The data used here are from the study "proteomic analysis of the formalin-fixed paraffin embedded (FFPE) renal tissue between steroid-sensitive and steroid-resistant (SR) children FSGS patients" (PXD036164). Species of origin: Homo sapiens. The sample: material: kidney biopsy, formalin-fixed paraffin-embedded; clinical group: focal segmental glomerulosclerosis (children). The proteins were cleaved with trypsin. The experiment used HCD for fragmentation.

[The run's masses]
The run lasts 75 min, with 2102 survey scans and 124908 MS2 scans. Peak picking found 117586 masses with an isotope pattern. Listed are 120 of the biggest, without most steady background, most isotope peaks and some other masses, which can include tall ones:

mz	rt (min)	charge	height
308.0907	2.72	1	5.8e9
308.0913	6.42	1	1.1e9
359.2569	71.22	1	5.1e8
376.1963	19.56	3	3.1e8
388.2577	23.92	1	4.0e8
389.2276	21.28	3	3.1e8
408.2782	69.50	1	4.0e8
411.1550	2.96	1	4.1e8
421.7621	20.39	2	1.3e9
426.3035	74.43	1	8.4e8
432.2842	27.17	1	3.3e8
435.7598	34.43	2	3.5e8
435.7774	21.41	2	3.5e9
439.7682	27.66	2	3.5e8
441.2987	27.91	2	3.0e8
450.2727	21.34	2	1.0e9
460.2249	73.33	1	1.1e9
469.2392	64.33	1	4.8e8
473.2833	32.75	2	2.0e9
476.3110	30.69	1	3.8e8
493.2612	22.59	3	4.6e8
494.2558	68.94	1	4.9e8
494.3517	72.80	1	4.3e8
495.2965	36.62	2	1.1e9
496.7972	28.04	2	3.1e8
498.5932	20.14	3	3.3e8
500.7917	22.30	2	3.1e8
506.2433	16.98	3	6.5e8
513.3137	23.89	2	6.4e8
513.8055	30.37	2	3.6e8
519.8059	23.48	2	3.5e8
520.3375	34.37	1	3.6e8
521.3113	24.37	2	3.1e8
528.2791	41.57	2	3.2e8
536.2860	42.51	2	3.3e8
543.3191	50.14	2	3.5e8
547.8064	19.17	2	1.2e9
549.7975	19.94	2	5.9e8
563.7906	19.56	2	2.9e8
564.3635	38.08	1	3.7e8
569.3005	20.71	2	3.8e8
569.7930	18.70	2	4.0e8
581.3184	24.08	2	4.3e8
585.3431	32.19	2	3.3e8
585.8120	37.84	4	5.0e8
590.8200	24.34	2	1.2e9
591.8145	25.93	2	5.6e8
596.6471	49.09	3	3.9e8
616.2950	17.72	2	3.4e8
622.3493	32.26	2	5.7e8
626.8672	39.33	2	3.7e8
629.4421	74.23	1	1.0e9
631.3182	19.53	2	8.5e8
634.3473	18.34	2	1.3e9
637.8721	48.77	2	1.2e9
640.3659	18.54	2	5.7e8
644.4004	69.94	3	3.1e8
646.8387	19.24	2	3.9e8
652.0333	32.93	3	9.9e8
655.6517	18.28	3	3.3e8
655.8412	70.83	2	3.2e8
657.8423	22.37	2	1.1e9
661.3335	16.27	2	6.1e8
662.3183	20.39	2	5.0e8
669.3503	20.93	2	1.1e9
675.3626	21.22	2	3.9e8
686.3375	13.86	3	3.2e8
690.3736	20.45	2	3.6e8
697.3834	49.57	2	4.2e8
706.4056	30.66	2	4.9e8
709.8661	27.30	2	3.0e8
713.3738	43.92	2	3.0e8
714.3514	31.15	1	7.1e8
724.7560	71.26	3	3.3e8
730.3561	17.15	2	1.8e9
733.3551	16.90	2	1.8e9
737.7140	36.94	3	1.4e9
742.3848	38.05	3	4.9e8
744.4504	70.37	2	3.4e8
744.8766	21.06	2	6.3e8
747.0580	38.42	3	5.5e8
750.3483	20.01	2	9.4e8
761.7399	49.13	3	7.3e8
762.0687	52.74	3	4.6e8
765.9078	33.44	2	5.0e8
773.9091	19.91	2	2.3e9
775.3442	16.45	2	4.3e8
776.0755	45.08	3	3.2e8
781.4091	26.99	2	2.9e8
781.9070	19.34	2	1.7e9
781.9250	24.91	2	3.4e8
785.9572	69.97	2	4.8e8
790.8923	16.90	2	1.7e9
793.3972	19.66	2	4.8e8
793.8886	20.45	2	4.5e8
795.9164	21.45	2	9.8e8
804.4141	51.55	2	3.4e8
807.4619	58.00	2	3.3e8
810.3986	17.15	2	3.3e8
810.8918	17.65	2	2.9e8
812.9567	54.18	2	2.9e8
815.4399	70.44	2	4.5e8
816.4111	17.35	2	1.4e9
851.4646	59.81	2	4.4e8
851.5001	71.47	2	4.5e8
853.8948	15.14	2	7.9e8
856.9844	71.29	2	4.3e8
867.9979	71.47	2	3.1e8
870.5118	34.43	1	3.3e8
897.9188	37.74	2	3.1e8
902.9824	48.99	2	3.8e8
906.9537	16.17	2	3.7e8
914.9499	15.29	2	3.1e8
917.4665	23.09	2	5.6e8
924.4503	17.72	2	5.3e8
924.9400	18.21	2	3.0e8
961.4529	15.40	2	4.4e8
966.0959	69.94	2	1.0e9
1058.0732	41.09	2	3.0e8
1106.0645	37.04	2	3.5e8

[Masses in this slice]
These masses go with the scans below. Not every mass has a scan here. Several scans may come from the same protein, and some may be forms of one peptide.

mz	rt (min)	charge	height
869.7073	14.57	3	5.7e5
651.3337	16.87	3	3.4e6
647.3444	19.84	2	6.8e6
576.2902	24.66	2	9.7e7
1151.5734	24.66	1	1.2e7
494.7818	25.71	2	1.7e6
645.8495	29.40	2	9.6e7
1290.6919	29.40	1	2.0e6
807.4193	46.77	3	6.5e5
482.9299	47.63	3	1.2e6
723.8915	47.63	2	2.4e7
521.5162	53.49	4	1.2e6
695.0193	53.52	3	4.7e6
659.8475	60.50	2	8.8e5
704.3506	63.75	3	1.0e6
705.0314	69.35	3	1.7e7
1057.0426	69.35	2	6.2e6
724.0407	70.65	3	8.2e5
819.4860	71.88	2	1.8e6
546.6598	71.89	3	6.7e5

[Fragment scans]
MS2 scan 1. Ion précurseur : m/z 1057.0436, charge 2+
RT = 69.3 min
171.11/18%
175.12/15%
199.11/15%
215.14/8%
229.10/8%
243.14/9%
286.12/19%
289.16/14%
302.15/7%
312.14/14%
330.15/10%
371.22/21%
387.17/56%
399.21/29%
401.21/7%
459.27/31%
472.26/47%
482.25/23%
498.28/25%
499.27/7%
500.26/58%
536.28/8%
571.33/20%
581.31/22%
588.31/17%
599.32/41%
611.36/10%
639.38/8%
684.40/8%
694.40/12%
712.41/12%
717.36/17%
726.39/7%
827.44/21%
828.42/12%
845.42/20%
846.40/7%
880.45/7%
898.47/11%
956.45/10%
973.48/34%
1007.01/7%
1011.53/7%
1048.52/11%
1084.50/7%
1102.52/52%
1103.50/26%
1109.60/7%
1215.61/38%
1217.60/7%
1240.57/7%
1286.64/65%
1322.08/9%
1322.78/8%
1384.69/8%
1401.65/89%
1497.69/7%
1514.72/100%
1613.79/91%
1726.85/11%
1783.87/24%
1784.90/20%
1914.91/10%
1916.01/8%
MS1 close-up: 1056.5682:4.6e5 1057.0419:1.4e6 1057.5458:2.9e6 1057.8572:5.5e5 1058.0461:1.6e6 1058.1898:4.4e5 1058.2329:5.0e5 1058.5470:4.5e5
Suggested sequence: TPMGIVLDALEQQEEGINR (99%)
Source protein: PRA1 family protein 3 (ARL6IP5, O75915)
Explained peaks: 171.11 = a2; 175.12 = y1; 199.11 = b2; 215.14 = LE-CO internal; 229.10 = PM internal; 243.14 = LE internal; 286.12 = PMG internal; 289.16 = y2; 302.15 = a3; 312.14 = b3-H2O; 330.15 = b3; 387.17 = b4; 399.21 = PMGI internal; 459.27 = y4; 472.26 = a5; 482.25 = b5-H2O; 498.28 = PMGIV internal; 500.26 = b5; 571.33 = a6; 581.31 = b6-H2O; 588.31 = y5; 599.32 = b6; 611.36 = PMGIVL internal; 694.40 = b7-H2O; 712.41 = b7; 717.36 = y6; 827.44 = b8; 845.42 = y7; 880.45 = b9-H2O; 898.47 = b9; 956.45 = y8-NH3; 973.48 = y8; 1048.52 = parent-NH3++; 1084.50 = y9-H2O; 1102.52 = y9; 1215.61 = y10; 1286.64 = y11; 1401.65 = y12; 1497.69 = y13-NH3; 1514.72 = y13; 1613.79 = y14

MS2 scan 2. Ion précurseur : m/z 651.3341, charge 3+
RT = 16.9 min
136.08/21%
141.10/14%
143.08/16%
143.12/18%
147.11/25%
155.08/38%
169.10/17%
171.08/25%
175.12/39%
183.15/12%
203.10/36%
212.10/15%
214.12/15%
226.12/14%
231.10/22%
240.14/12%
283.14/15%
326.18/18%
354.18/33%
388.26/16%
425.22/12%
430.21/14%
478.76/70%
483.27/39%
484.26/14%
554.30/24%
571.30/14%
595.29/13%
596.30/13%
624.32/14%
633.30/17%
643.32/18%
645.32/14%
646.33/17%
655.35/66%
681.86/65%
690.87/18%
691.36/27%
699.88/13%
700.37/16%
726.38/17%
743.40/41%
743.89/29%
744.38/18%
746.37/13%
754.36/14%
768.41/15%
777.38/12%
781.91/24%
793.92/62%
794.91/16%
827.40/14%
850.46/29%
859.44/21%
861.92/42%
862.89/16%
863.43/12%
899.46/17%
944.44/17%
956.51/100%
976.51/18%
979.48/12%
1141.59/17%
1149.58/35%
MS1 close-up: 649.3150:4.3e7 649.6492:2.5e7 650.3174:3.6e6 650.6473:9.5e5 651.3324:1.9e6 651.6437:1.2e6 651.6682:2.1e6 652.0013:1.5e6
Suggested sequence: GGVDTAAAPAGGAPPAHAPGPGR (99%)
Source protein: EKC/KEOPS complex subunit LAGE3 (LAGE3, Q14657)
Explained peaks: 175.12 = y1; 212.10 = GPG internal; 214.12 = b3; 226.12 = PAG internal; 240.14 = AAP internal; 354.18 = PAGGA internal; 478.76 = y10++; 483.27 = y5; 554.30 = y6; 571.30 = y13++; 643.32 = b8; 645.32 = parent-H2O+++; 655.35 = y15++; 690.87 = y16++; 691.36 = y7; 726.38 = y17++; 859.44 = y9; 956.51 = y10; 1141.59 = y13

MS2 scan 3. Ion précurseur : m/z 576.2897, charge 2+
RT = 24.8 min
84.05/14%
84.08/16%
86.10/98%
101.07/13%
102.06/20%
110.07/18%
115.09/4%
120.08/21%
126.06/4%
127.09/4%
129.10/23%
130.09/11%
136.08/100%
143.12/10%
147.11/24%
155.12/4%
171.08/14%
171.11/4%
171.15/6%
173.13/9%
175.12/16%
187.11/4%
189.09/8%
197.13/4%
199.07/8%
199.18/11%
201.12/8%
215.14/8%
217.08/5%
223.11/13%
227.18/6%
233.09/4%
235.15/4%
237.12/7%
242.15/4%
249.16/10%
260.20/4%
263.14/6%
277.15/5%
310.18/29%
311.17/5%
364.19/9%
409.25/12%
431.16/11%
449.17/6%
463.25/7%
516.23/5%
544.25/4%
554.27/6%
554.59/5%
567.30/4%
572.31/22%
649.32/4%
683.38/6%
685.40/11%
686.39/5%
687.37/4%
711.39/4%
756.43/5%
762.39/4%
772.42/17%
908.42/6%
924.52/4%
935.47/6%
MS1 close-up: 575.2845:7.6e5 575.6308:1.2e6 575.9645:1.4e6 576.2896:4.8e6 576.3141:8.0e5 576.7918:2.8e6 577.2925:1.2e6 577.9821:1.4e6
Suggested sequence: ESYSIYVYK (99%)
Source protein: Histone H2B type 1-O (H2BC17, P23527) (or a close relative)
Explained peaks: 84.05 = Imm-E-H2O; 84.08 = Imm-K-NH3; 86.10 = Imm-L/I; 102.06 = a1; 129.10 = y1-H2O; 130.09 = y1-NH3; 136.08 = Imm-Y; 147.11 = y1; 173.13 = SI-CO internal; 189.09 = a2; 199.07 = b2-H2O; 201.12 = SI internal; 217.08 = b2; 235.15 = YV-CO internal; 249.16 = IY-CO internal; 263.14 = YV internal; 277.15 = IY internal; 310.18 = y2; 364.19 = YSI internal; 409.25 = y3; 449.17 = b4-H2O; 463.25 = SIYV internal; 572.31 = y4; 685.40 = y5; 772.42 = y6; 935.47 = y7

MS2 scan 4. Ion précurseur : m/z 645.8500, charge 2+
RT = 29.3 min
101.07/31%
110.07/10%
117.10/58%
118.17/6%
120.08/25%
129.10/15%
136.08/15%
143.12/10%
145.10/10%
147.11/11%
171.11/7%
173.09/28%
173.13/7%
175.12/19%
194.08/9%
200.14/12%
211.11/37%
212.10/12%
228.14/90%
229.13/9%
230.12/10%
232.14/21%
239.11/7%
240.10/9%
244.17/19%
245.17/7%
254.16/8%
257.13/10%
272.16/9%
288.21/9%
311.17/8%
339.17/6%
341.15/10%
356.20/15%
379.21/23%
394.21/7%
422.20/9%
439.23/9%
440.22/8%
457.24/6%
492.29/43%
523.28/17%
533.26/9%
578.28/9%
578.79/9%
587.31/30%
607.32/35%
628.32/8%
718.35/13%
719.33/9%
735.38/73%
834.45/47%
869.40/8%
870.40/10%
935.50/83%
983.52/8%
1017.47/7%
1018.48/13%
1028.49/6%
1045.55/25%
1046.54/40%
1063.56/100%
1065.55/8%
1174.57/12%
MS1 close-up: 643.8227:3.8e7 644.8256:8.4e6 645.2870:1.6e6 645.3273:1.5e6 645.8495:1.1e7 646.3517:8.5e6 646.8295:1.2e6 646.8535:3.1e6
Suggested sequence: VQQTVQDLFGR (99%)
Source protein: Stress-70 protein, mitochondrial (HSPA9, P38646)
Explained peaks: 101.07 = Imm-Q; 120.08 = Imm-F; 175.12 = y1; 200.14 = a2; 211.11 = b2-NH3; 212.10 = QT-H2O internal; 228.14 = b2; 230.12 = QT internal; 232.14 = y2; 257.13 = QQ internal; 339.17 = b3-NH3; 356.20 = b3; 379.21 = y3; 439.23 = b4-H2O; 457.24 = b4; 492.29 = y4; 523.28 = y9-H2O++; 587.31 = y10-H2O++; 607.32 = y5; 718.35 = y6-NH3; 735.38 = y6; 834.45 = y7; 935.50 = y8; 1045.55 = y9-H2O; 1046.54 = y9-NH3; 1063.56 = y9

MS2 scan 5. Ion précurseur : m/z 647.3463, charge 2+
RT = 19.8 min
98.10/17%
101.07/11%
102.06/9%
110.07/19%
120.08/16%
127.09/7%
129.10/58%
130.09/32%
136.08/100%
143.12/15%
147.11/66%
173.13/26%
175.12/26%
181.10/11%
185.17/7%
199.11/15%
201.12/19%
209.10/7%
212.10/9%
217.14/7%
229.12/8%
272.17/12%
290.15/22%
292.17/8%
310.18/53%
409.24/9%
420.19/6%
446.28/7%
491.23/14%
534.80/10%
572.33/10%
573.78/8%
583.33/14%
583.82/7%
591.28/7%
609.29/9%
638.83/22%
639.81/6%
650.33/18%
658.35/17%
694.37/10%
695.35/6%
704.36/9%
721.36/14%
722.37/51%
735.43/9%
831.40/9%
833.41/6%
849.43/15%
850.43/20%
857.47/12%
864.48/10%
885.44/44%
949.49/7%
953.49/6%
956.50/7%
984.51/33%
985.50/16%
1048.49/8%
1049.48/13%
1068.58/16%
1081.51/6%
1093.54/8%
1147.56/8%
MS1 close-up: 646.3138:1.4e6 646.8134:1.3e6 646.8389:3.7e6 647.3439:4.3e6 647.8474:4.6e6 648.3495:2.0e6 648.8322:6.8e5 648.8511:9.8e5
Relative to scan 3, this peptide measures about 142.11 Da heavier. Recurring here: scan 3's y1, y2 and y3.
Suggested sequence: K(me)ESYSIYVYK (80%); else KE(me)SYSIYVYK (10%)
Localization is not certain.
Source protein: Histone H2B type 1-O (H2BC17, P23527) (or a close relative)
Explained peaks (best match): 102.06 = Imm-E; 129.10 = y1-H2O; 130.09 = y1-NH3; 136.08 = Imm-Y; 147.11 = y1; 173.13 = SI-CO internal; 201.12 = SI internal; 272.17 = b2; 292.17 = y2-H2O; 310.18 = y2; 409.24 = y3; 591.28 = b5-H2O; 609.29 = b5; 638.83 = parent-NH3++; 704.36 = b6-H2O; 722.37 = b6; 885.44 = b7; 984.51 = b8; 1147.56 = b9

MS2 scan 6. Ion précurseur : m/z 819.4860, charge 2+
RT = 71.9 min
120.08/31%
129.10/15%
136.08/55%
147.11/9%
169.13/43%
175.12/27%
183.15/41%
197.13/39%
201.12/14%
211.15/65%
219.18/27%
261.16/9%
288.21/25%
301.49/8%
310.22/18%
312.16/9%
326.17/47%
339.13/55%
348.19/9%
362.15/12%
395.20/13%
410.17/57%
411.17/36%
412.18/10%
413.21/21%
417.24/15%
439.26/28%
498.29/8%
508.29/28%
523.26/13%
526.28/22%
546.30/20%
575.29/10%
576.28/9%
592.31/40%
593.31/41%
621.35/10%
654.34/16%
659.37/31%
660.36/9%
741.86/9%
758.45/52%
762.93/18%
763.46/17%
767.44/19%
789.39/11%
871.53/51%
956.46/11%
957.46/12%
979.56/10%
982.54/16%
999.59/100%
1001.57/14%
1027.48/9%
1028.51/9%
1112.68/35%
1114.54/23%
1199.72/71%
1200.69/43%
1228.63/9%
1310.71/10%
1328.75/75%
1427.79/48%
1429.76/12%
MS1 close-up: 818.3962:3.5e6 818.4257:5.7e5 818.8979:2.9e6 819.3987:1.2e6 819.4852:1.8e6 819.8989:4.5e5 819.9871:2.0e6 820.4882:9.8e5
Suggested sequence: LPVESIQIVLEELR (99%)
Source protein: Vacuolar protein-sorting-associated protein 25 (VPS25, Q9BRG1)
Explained peaks: 169.13 = PV-CO internal; 175.12 = y1; 183.15 = a2; 197.13 = PV internal; 201.12 = SI internal; 211.15 = b2; 288.21 = y2; 326.17 = PVE internal; 413.21 = PVES internal; 417.24 = y3; 439.26 = b4; 508.29 = b5-H2O; 526.28 = b5; 546.30 = y4; 621.35 = b6-H2O; 659.37 = y5; 758.45 = y6; 762.93 = y13++; 767.44 = b7; 871.53 = y7; 982.54 = y8-NH3; 999.59 = y8; 1112.68 = y9; 1199.72 = y10; 1310.71 = y11-H2O; 1328.75 = y11; 1427.79 = y12

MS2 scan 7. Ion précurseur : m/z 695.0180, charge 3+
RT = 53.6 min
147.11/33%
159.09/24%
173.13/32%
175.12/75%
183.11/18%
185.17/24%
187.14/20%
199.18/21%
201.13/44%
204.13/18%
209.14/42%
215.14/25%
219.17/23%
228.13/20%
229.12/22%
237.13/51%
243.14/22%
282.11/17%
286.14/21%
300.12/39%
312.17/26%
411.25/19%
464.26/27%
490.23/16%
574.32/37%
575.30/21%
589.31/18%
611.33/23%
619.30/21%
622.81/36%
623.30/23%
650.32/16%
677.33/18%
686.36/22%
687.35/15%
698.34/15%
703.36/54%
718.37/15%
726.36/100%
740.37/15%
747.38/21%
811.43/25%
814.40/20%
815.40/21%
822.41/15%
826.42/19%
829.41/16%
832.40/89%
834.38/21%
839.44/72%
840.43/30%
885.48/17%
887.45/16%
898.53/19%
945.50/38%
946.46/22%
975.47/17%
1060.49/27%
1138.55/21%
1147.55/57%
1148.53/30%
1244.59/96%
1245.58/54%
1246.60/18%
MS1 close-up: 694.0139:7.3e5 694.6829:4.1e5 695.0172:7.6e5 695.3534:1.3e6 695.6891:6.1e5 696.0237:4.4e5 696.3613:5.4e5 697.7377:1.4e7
Suggested sequence: HVINFDLPSDIEEYVHR (99%)
Source protein: ATP-dependent RNA helicase DDX3X (DDX3X, O00571) (or a close relative)
Explained peaks: 175.12 = y1; 201.13 = DL-CO internal; 209.14 = a2; 215.14 = IE-CO internal; 228.13 = IN internal; 229.12 = DL internal; 237.13 = b2; 243.14 = IE internal; 300.12 = PSD internal; 312.17 = y2; 411.25 = y3; 464.26 = b4; 490.23 = INFD internal; 574.32 = y4; 611.33 = b5; 703.36 = y5; 726.36 = b6; 822.41 = b7-NH3; 832.40 = y6; 839.44 = b7; 946.46 = b16-NH3++; 1060.49 = y8; 1138.55 = b10; 1147.55 = y9; 1244.59 = y10

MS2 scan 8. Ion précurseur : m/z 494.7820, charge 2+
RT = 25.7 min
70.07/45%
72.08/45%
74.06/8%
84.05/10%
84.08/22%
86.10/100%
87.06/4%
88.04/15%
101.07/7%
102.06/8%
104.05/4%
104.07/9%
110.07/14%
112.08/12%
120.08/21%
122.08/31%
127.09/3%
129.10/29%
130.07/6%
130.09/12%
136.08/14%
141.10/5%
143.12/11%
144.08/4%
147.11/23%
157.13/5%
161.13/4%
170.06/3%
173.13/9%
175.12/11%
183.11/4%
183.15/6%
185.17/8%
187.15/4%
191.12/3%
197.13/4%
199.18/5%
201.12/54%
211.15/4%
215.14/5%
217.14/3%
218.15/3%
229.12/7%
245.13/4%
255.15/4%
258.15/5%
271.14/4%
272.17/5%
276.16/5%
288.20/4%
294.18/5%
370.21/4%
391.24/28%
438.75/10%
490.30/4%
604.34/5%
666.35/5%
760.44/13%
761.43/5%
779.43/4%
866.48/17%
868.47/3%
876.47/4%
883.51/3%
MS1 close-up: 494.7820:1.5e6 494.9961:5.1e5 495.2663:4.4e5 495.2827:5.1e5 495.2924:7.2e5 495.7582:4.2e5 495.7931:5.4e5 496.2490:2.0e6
Suggested sequence: DIK(fo)NVPFK (90%)
Source protein: Stress-70 protein, mitochondrial (HSPA9, P38646)
Explained peaks: 70.07 = Imm-P; 72.08 = Imm-V; 84.08 = Imm-K-NH3; 86.10 = Imm-L/I; 87.06 = Imm-N; 88.04 = a1; 120.08 = Imm-F; 129.10 = y1-H2O; 130.09 = y1-NH3; 147.11 = y1; 197.13 = VP internal; 201.12 = a2; 217.14 = PF-CO internal; 229.12 = b2; 245.13 = PF internal; 271.14 = K(fo)N internal; 294.18 = y2; 370.21 = K(fo)NV internal; 391.24 = y3; 490.30 = y4; 604.34 = y5; 760.44 = y6

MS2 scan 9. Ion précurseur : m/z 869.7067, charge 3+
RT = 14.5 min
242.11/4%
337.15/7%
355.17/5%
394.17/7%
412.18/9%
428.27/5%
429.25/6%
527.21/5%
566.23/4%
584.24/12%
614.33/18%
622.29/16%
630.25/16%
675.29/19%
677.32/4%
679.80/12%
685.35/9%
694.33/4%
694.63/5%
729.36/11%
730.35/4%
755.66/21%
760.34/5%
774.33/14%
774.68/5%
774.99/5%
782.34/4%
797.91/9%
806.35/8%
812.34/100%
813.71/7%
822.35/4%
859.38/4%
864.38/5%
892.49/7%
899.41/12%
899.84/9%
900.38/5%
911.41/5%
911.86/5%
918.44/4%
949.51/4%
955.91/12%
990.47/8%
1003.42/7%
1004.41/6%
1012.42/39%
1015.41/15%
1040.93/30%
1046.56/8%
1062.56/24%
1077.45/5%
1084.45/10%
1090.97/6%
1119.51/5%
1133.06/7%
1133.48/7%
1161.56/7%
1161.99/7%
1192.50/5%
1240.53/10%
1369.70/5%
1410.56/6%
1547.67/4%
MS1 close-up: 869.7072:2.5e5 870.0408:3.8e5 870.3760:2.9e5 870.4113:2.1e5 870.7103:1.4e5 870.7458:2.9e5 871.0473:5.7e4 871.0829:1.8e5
Suggested sequence: GDP(ox)GPSGP(ox)P(ox)GPP(ox)GDDGERGDDGEVGPR (35%); else something else (65%)
Source protein: Collagen alpha-1(V) chain (COL5A1, P20908), if the peptide is right
Explained peaks: 242.11 = GPS internal; 355.17 = P(ox)GPS internal; 412.18 = P(ox)GPSG internal; 428.27 = y4; 527.21 = b6; 566.23 = b7-H2O; 584.24 = b7; 614.33 = y6; 622.29 = y12++; 679.80 = y13++; 729.36 = y7; 774.68 = y24+++; 822.35 = y16++; 955.91 = y19++; 1003.42 = y20-H2O++; 1012.42 = y20++; 1077.45 = b12

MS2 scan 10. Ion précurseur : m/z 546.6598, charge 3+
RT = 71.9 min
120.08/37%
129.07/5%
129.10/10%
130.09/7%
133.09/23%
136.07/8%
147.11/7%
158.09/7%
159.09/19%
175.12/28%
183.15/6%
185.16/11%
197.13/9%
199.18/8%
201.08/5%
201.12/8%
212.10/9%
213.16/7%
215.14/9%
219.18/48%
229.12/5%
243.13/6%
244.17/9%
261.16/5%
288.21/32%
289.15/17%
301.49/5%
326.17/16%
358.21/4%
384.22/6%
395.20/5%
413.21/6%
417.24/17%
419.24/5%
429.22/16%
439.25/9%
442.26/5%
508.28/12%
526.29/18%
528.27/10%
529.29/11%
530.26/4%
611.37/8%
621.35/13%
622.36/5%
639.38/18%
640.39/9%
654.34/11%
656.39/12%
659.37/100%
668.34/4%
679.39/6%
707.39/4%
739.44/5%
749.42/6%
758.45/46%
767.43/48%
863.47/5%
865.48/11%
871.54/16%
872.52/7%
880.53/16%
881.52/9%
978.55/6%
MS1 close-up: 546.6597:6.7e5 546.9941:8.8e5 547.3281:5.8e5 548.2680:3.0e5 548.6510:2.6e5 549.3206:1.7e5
Same neutral mass as scan 6, at another charge and at about the same time. Recurring here: scan 6's b5, b7, y1, y2, y3, y5, y6 and y7.
Suggested sequence: LPVESIQIVLEELR (98%)
Source protein: Vacuolar protein-sorting-associated protein 25 (VPS25, Q9BRG1)
Explained peaks: 158.09 = y1-NH3; 175.12 = y1; 183.15 = a2; 197.13 = PV internal; 201.12 = SI internal; 213.16 = IV internal; 215.14 = LE-CO internal; 229.12 = VE internal; 243.13 = LE internal; 288.21 = y2; 413.21 = PVES internal; 417.24 = y3; 439.25 = b4; 508.28 = b5-H2O; 526.29 = b5; 621.35 = b6-H2O; 639.38 = b6; 659.37 = y5; 739.44 = a7; 749.42 = b7-H2O; 758.45 = y6; 767.43 = b7; 863.47 = b8-NH3; 871.54 = y7; 880.53 = b8

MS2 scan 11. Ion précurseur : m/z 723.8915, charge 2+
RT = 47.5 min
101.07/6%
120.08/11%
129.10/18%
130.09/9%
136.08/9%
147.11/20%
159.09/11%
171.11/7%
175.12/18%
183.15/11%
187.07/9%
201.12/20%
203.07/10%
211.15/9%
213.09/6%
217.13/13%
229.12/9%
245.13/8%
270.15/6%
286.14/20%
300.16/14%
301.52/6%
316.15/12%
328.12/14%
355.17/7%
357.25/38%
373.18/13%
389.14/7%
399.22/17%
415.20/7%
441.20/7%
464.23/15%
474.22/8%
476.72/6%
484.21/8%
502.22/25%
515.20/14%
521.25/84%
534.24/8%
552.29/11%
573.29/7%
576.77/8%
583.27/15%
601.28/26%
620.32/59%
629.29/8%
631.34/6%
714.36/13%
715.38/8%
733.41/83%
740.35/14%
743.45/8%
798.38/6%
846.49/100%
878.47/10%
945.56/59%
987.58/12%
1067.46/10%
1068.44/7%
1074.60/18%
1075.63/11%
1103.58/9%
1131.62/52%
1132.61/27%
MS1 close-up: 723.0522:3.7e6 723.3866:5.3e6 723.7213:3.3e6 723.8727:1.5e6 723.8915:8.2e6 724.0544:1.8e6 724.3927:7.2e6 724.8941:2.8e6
Suggested sequence: SDIGEVILVGGMTR (99%)
Source protein: Stress-70 protein, mitochondrial (HSPA9, P38646)
Explained peaks: 171.11 = IG internal; 175.12 = y1; 187.07 = GE internal; 201.12 = DI-CO internal; 203.07 = b2; 229.12 = DI internal; 286.14 = DIG internal; 300.16 = IGE internal; 316.15 = b3; 464.23 = y4; 474.22 = a5; 484.21 = b5-H2O; 502.22 = b5; 521.25 = y5; 573.29 = a6; 601.28 = b6; 620.32 = y6; 733.41 = y7; 846.49 = y8; 945.56 = y9; 1074.60 = y10; 1131.62 = y11

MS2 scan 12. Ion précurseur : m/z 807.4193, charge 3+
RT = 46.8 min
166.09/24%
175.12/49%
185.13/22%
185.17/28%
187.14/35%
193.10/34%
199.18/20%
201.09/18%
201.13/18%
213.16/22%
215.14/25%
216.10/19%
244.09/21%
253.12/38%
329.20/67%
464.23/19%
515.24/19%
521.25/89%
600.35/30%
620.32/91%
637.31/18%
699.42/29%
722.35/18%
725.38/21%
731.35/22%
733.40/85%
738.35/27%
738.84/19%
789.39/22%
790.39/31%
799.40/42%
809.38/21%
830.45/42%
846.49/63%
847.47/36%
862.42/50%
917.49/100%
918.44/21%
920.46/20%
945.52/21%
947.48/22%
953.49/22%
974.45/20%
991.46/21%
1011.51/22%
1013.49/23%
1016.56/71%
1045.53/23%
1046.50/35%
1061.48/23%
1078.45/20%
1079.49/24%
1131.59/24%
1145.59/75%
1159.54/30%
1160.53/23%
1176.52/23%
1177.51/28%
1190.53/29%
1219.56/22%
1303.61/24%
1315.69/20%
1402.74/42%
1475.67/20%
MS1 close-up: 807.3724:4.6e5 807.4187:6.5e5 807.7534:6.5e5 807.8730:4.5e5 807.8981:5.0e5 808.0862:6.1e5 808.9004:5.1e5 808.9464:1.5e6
Suggested sequence: AMQDAEVSK(me)SDIGEVILVGGMTR (35%); else AMQD(me)AEVSKSDIGEVILVGGMTR (25%); else AMQDAE(me)VSKSDIGEVILVGGMTR (15%); else AMQDAEVSKSD(me)IGEVILVGGMTR (10%); else something else (15%)
Localization is not certain.
Source protein: Stress-70 protein, mitochondrial (HSPA9, P38646)
Explained peaks (best match): 175.12 = y1; 464.23 = y4; 521.25 = y5; 620.32 = y6; 733.40 = y7; 738.35 = b14++; 846.49 = y8; 974.45 = b9; 1045.53 = y20++; 1061.48 = b10; 1176.52 = b11; 1475.67 = b14

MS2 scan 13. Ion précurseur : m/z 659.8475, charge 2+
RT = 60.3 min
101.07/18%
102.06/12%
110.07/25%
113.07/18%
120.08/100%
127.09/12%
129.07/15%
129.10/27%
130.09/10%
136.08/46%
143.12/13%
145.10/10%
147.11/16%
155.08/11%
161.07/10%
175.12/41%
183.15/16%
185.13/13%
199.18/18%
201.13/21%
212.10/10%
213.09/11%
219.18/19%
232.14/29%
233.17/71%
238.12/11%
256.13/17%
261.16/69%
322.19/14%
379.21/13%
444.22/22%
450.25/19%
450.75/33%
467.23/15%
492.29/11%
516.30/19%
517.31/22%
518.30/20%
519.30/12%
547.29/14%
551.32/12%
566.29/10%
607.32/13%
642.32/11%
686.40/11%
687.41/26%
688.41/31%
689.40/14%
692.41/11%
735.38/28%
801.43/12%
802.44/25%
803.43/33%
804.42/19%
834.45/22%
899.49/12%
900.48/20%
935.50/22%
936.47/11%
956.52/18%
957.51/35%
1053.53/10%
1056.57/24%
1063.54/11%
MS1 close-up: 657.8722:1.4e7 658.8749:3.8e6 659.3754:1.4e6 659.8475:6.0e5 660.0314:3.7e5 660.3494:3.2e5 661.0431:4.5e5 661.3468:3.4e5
Compared with scan 4, this peptide measures about 27.99 Da heavier. Recurring here: that scan's y2, y3, y4, y5, y6, y7, y8 and y9. Moved by the same mass: scan 4's b2 to 256.13.
Suggested sequence: (fo)-VQQTVQDLFGR (90%)
Source protein: Stress-70 protein, mitochondrial (HSPA9, P38646)
Explained peaks: 101.07 = Imm-Q; 120.08 = Imm-F; 175.12 = y1; 232.14 = y2; 238.12 = b2-H2O; 256.13 = b2; 379.21 = y3; 467.23 = b4-H2O; 492.29 = y4; 566.29 = b5-H2O; 607.32 = y5; 735.38 = y6; 834.45 = y7; 935.50 = y8; 1063.54 = y9

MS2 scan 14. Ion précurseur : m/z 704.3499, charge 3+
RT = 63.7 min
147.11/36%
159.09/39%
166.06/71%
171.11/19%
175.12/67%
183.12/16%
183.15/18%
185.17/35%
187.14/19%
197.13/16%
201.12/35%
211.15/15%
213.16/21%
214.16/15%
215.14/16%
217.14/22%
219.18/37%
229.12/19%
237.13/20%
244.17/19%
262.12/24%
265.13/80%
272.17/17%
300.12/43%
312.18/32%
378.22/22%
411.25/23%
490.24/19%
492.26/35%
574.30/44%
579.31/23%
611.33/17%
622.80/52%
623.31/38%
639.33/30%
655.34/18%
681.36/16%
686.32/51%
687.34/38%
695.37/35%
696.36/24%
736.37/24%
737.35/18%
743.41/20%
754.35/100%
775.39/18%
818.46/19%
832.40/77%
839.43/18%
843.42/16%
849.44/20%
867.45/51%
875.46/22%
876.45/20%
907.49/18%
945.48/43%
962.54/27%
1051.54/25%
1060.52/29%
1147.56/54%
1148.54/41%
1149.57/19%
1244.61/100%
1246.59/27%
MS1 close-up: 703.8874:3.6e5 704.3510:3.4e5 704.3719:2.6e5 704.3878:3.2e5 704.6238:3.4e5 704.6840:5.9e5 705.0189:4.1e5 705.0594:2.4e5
Compared with scan 7, the neutral mass is about 28.00 Da heavier. The peaks in common include that scan's y1, y2, y3, y4, y6, y9 and y10. Shifted by that mass: that scan's b2 to 265.13, b4 to 492.26, b5 to 639.33, b6 to 754.35, b7 to 867.45.
Suggested sequence: (fo)-HVINFDLPSDIEEYVHR (85%); else something else (15%)
Source protein: ATP-dependent RNA helicase DDX3X (DDX3X, O00571) (or a close relative)
Explained peaks: 166.06 = b1; 175.12 = y1; 183.15 = LP-CO internal; 185.17 = VI-CO internal; 201.12 = DL-CO internal; 211.15 = LP internal; 213.16 = VI internal; 229.12 = DL internal; 237.13 = a2; 262.12 = NF internal; 265.13 = b2; 312.18 = y2; 378.22 = b3; 411.25 = y3; 492.26 = b4; 574.30 = y4; 611.33 = a5; 622.80 = y10++; 639.33 = b5; 686.32 = y5-NH3; 754.35 = b6; 832.40 = y6; 849.44 = b7-H2O; 867.45 = b7; 945.48 = y7; 1051.54 = b9; 1060.52 = y8; 1147.56 = y9; 1148.54 = b10-H2O; 1244.61 = y10

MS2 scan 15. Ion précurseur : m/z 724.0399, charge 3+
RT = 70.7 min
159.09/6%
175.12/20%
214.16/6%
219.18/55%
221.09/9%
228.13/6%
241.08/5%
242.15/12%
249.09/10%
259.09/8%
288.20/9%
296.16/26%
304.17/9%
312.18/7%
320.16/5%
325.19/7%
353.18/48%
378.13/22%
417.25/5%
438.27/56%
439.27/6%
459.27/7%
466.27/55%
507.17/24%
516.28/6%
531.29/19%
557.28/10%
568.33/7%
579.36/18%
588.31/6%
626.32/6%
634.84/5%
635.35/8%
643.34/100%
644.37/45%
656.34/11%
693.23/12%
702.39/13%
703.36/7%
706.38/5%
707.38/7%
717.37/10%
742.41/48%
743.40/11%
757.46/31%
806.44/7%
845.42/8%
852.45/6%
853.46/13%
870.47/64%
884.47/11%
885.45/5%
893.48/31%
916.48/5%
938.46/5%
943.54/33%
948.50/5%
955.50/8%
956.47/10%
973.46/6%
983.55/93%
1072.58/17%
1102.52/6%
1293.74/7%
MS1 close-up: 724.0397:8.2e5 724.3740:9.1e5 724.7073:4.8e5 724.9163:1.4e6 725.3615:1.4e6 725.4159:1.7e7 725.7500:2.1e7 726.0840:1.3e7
Suggested sequence: (cam)-TPMGIVLDALEQQEEGINR (25%); else TPM(cam)GIVLDALEQQEEGINR (10%); else something else (65%)
Localization is not certain.
Source protein: PRA1 family protein 3 (ARL6IP5, O75915), if the peptide is right
Explained peaks (best match): 175.12 = y1; 228.13 = a2; 459.27 = y4; 557.28 = b5; 588.31 = y5; 656.34 = b6; 717.37 = y6; 845.42 = y7; 884.47 = b8; 955.50 = b9; 973.46 = y8; 1102.52 = y9

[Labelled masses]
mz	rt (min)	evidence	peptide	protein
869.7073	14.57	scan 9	GDP(ox)GPSGP(ox)P(ox)GPP(ox)GDDGERGDDGEVGPR (only a guess)	COL5A1, if the peptide is right
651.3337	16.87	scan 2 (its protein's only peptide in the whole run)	GGVDTAAAPAGGAPPAHAPGPGR	LAGE3 (rests on one peptide)
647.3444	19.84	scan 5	K(me)ESYSIYVYK (site uncertain)	H2BC17 (or a close relative)
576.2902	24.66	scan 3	ESYSIYVYK	H2BC17 (or a close relative)
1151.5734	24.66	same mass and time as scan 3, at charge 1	ESYSIYVYK	H2BC17 (or a close relative)
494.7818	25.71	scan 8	DIK(fo)NVPFK	HSPA9
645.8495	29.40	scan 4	VQQTVQDLFGR	HSPA9
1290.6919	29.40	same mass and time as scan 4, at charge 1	VQQTVQDLFGR	HSPA9
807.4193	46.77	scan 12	AMQDAEVSK(me)SDIGEVILVGGMTR (site uncertain)	HSPA9
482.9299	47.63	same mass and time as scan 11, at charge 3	SDIGEVILVGGMTR	HSPA9
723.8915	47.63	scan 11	SDIGEVILVGGMTR	HSPA9
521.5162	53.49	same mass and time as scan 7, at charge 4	HVINFDLPSDIEEYVHR	DDX3X (or a close relative)
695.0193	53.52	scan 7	HVINFDLPSDIEEYVHR	DDX3X (or a close relative)
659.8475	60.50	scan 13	(fo)-VQQTVQDLFGR	HSPA9
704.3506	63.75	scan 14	(fo)-HVINFDLPSDIEEYVHR	DDX3X (or a close relative)
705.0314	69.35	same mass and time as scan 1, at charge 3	TPMGIVLDALEQQEEGINR	ARL6IP5
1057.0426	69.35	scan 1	TPMGIVLDALEQQEEGINR	ARL6IP5
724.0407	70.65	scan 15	(cam)-TPMGIVLDALEQQEEGINR (only a guess)	ARL6IP5, if the peptide is right
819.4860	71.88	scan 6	LPVESIQIVLEELR	VPS25
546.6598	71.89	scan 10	LPVESIQIVLEELR	VPS25

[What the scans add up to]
- Scans 3 and 5: 2 peptides of Histone H2B type 1-O (H2BC17, P23527). These scans cover residues 35-44 of its 126 residues. Each could also come from a close relative.
- Scans 4, 8, 11, 12 and 13: 4 peptides of Stress-70 protein, mitochondrial (HSPA9, P38646). These scans cover residues 136-143, 369-391 and 395-405 of its 679 residues.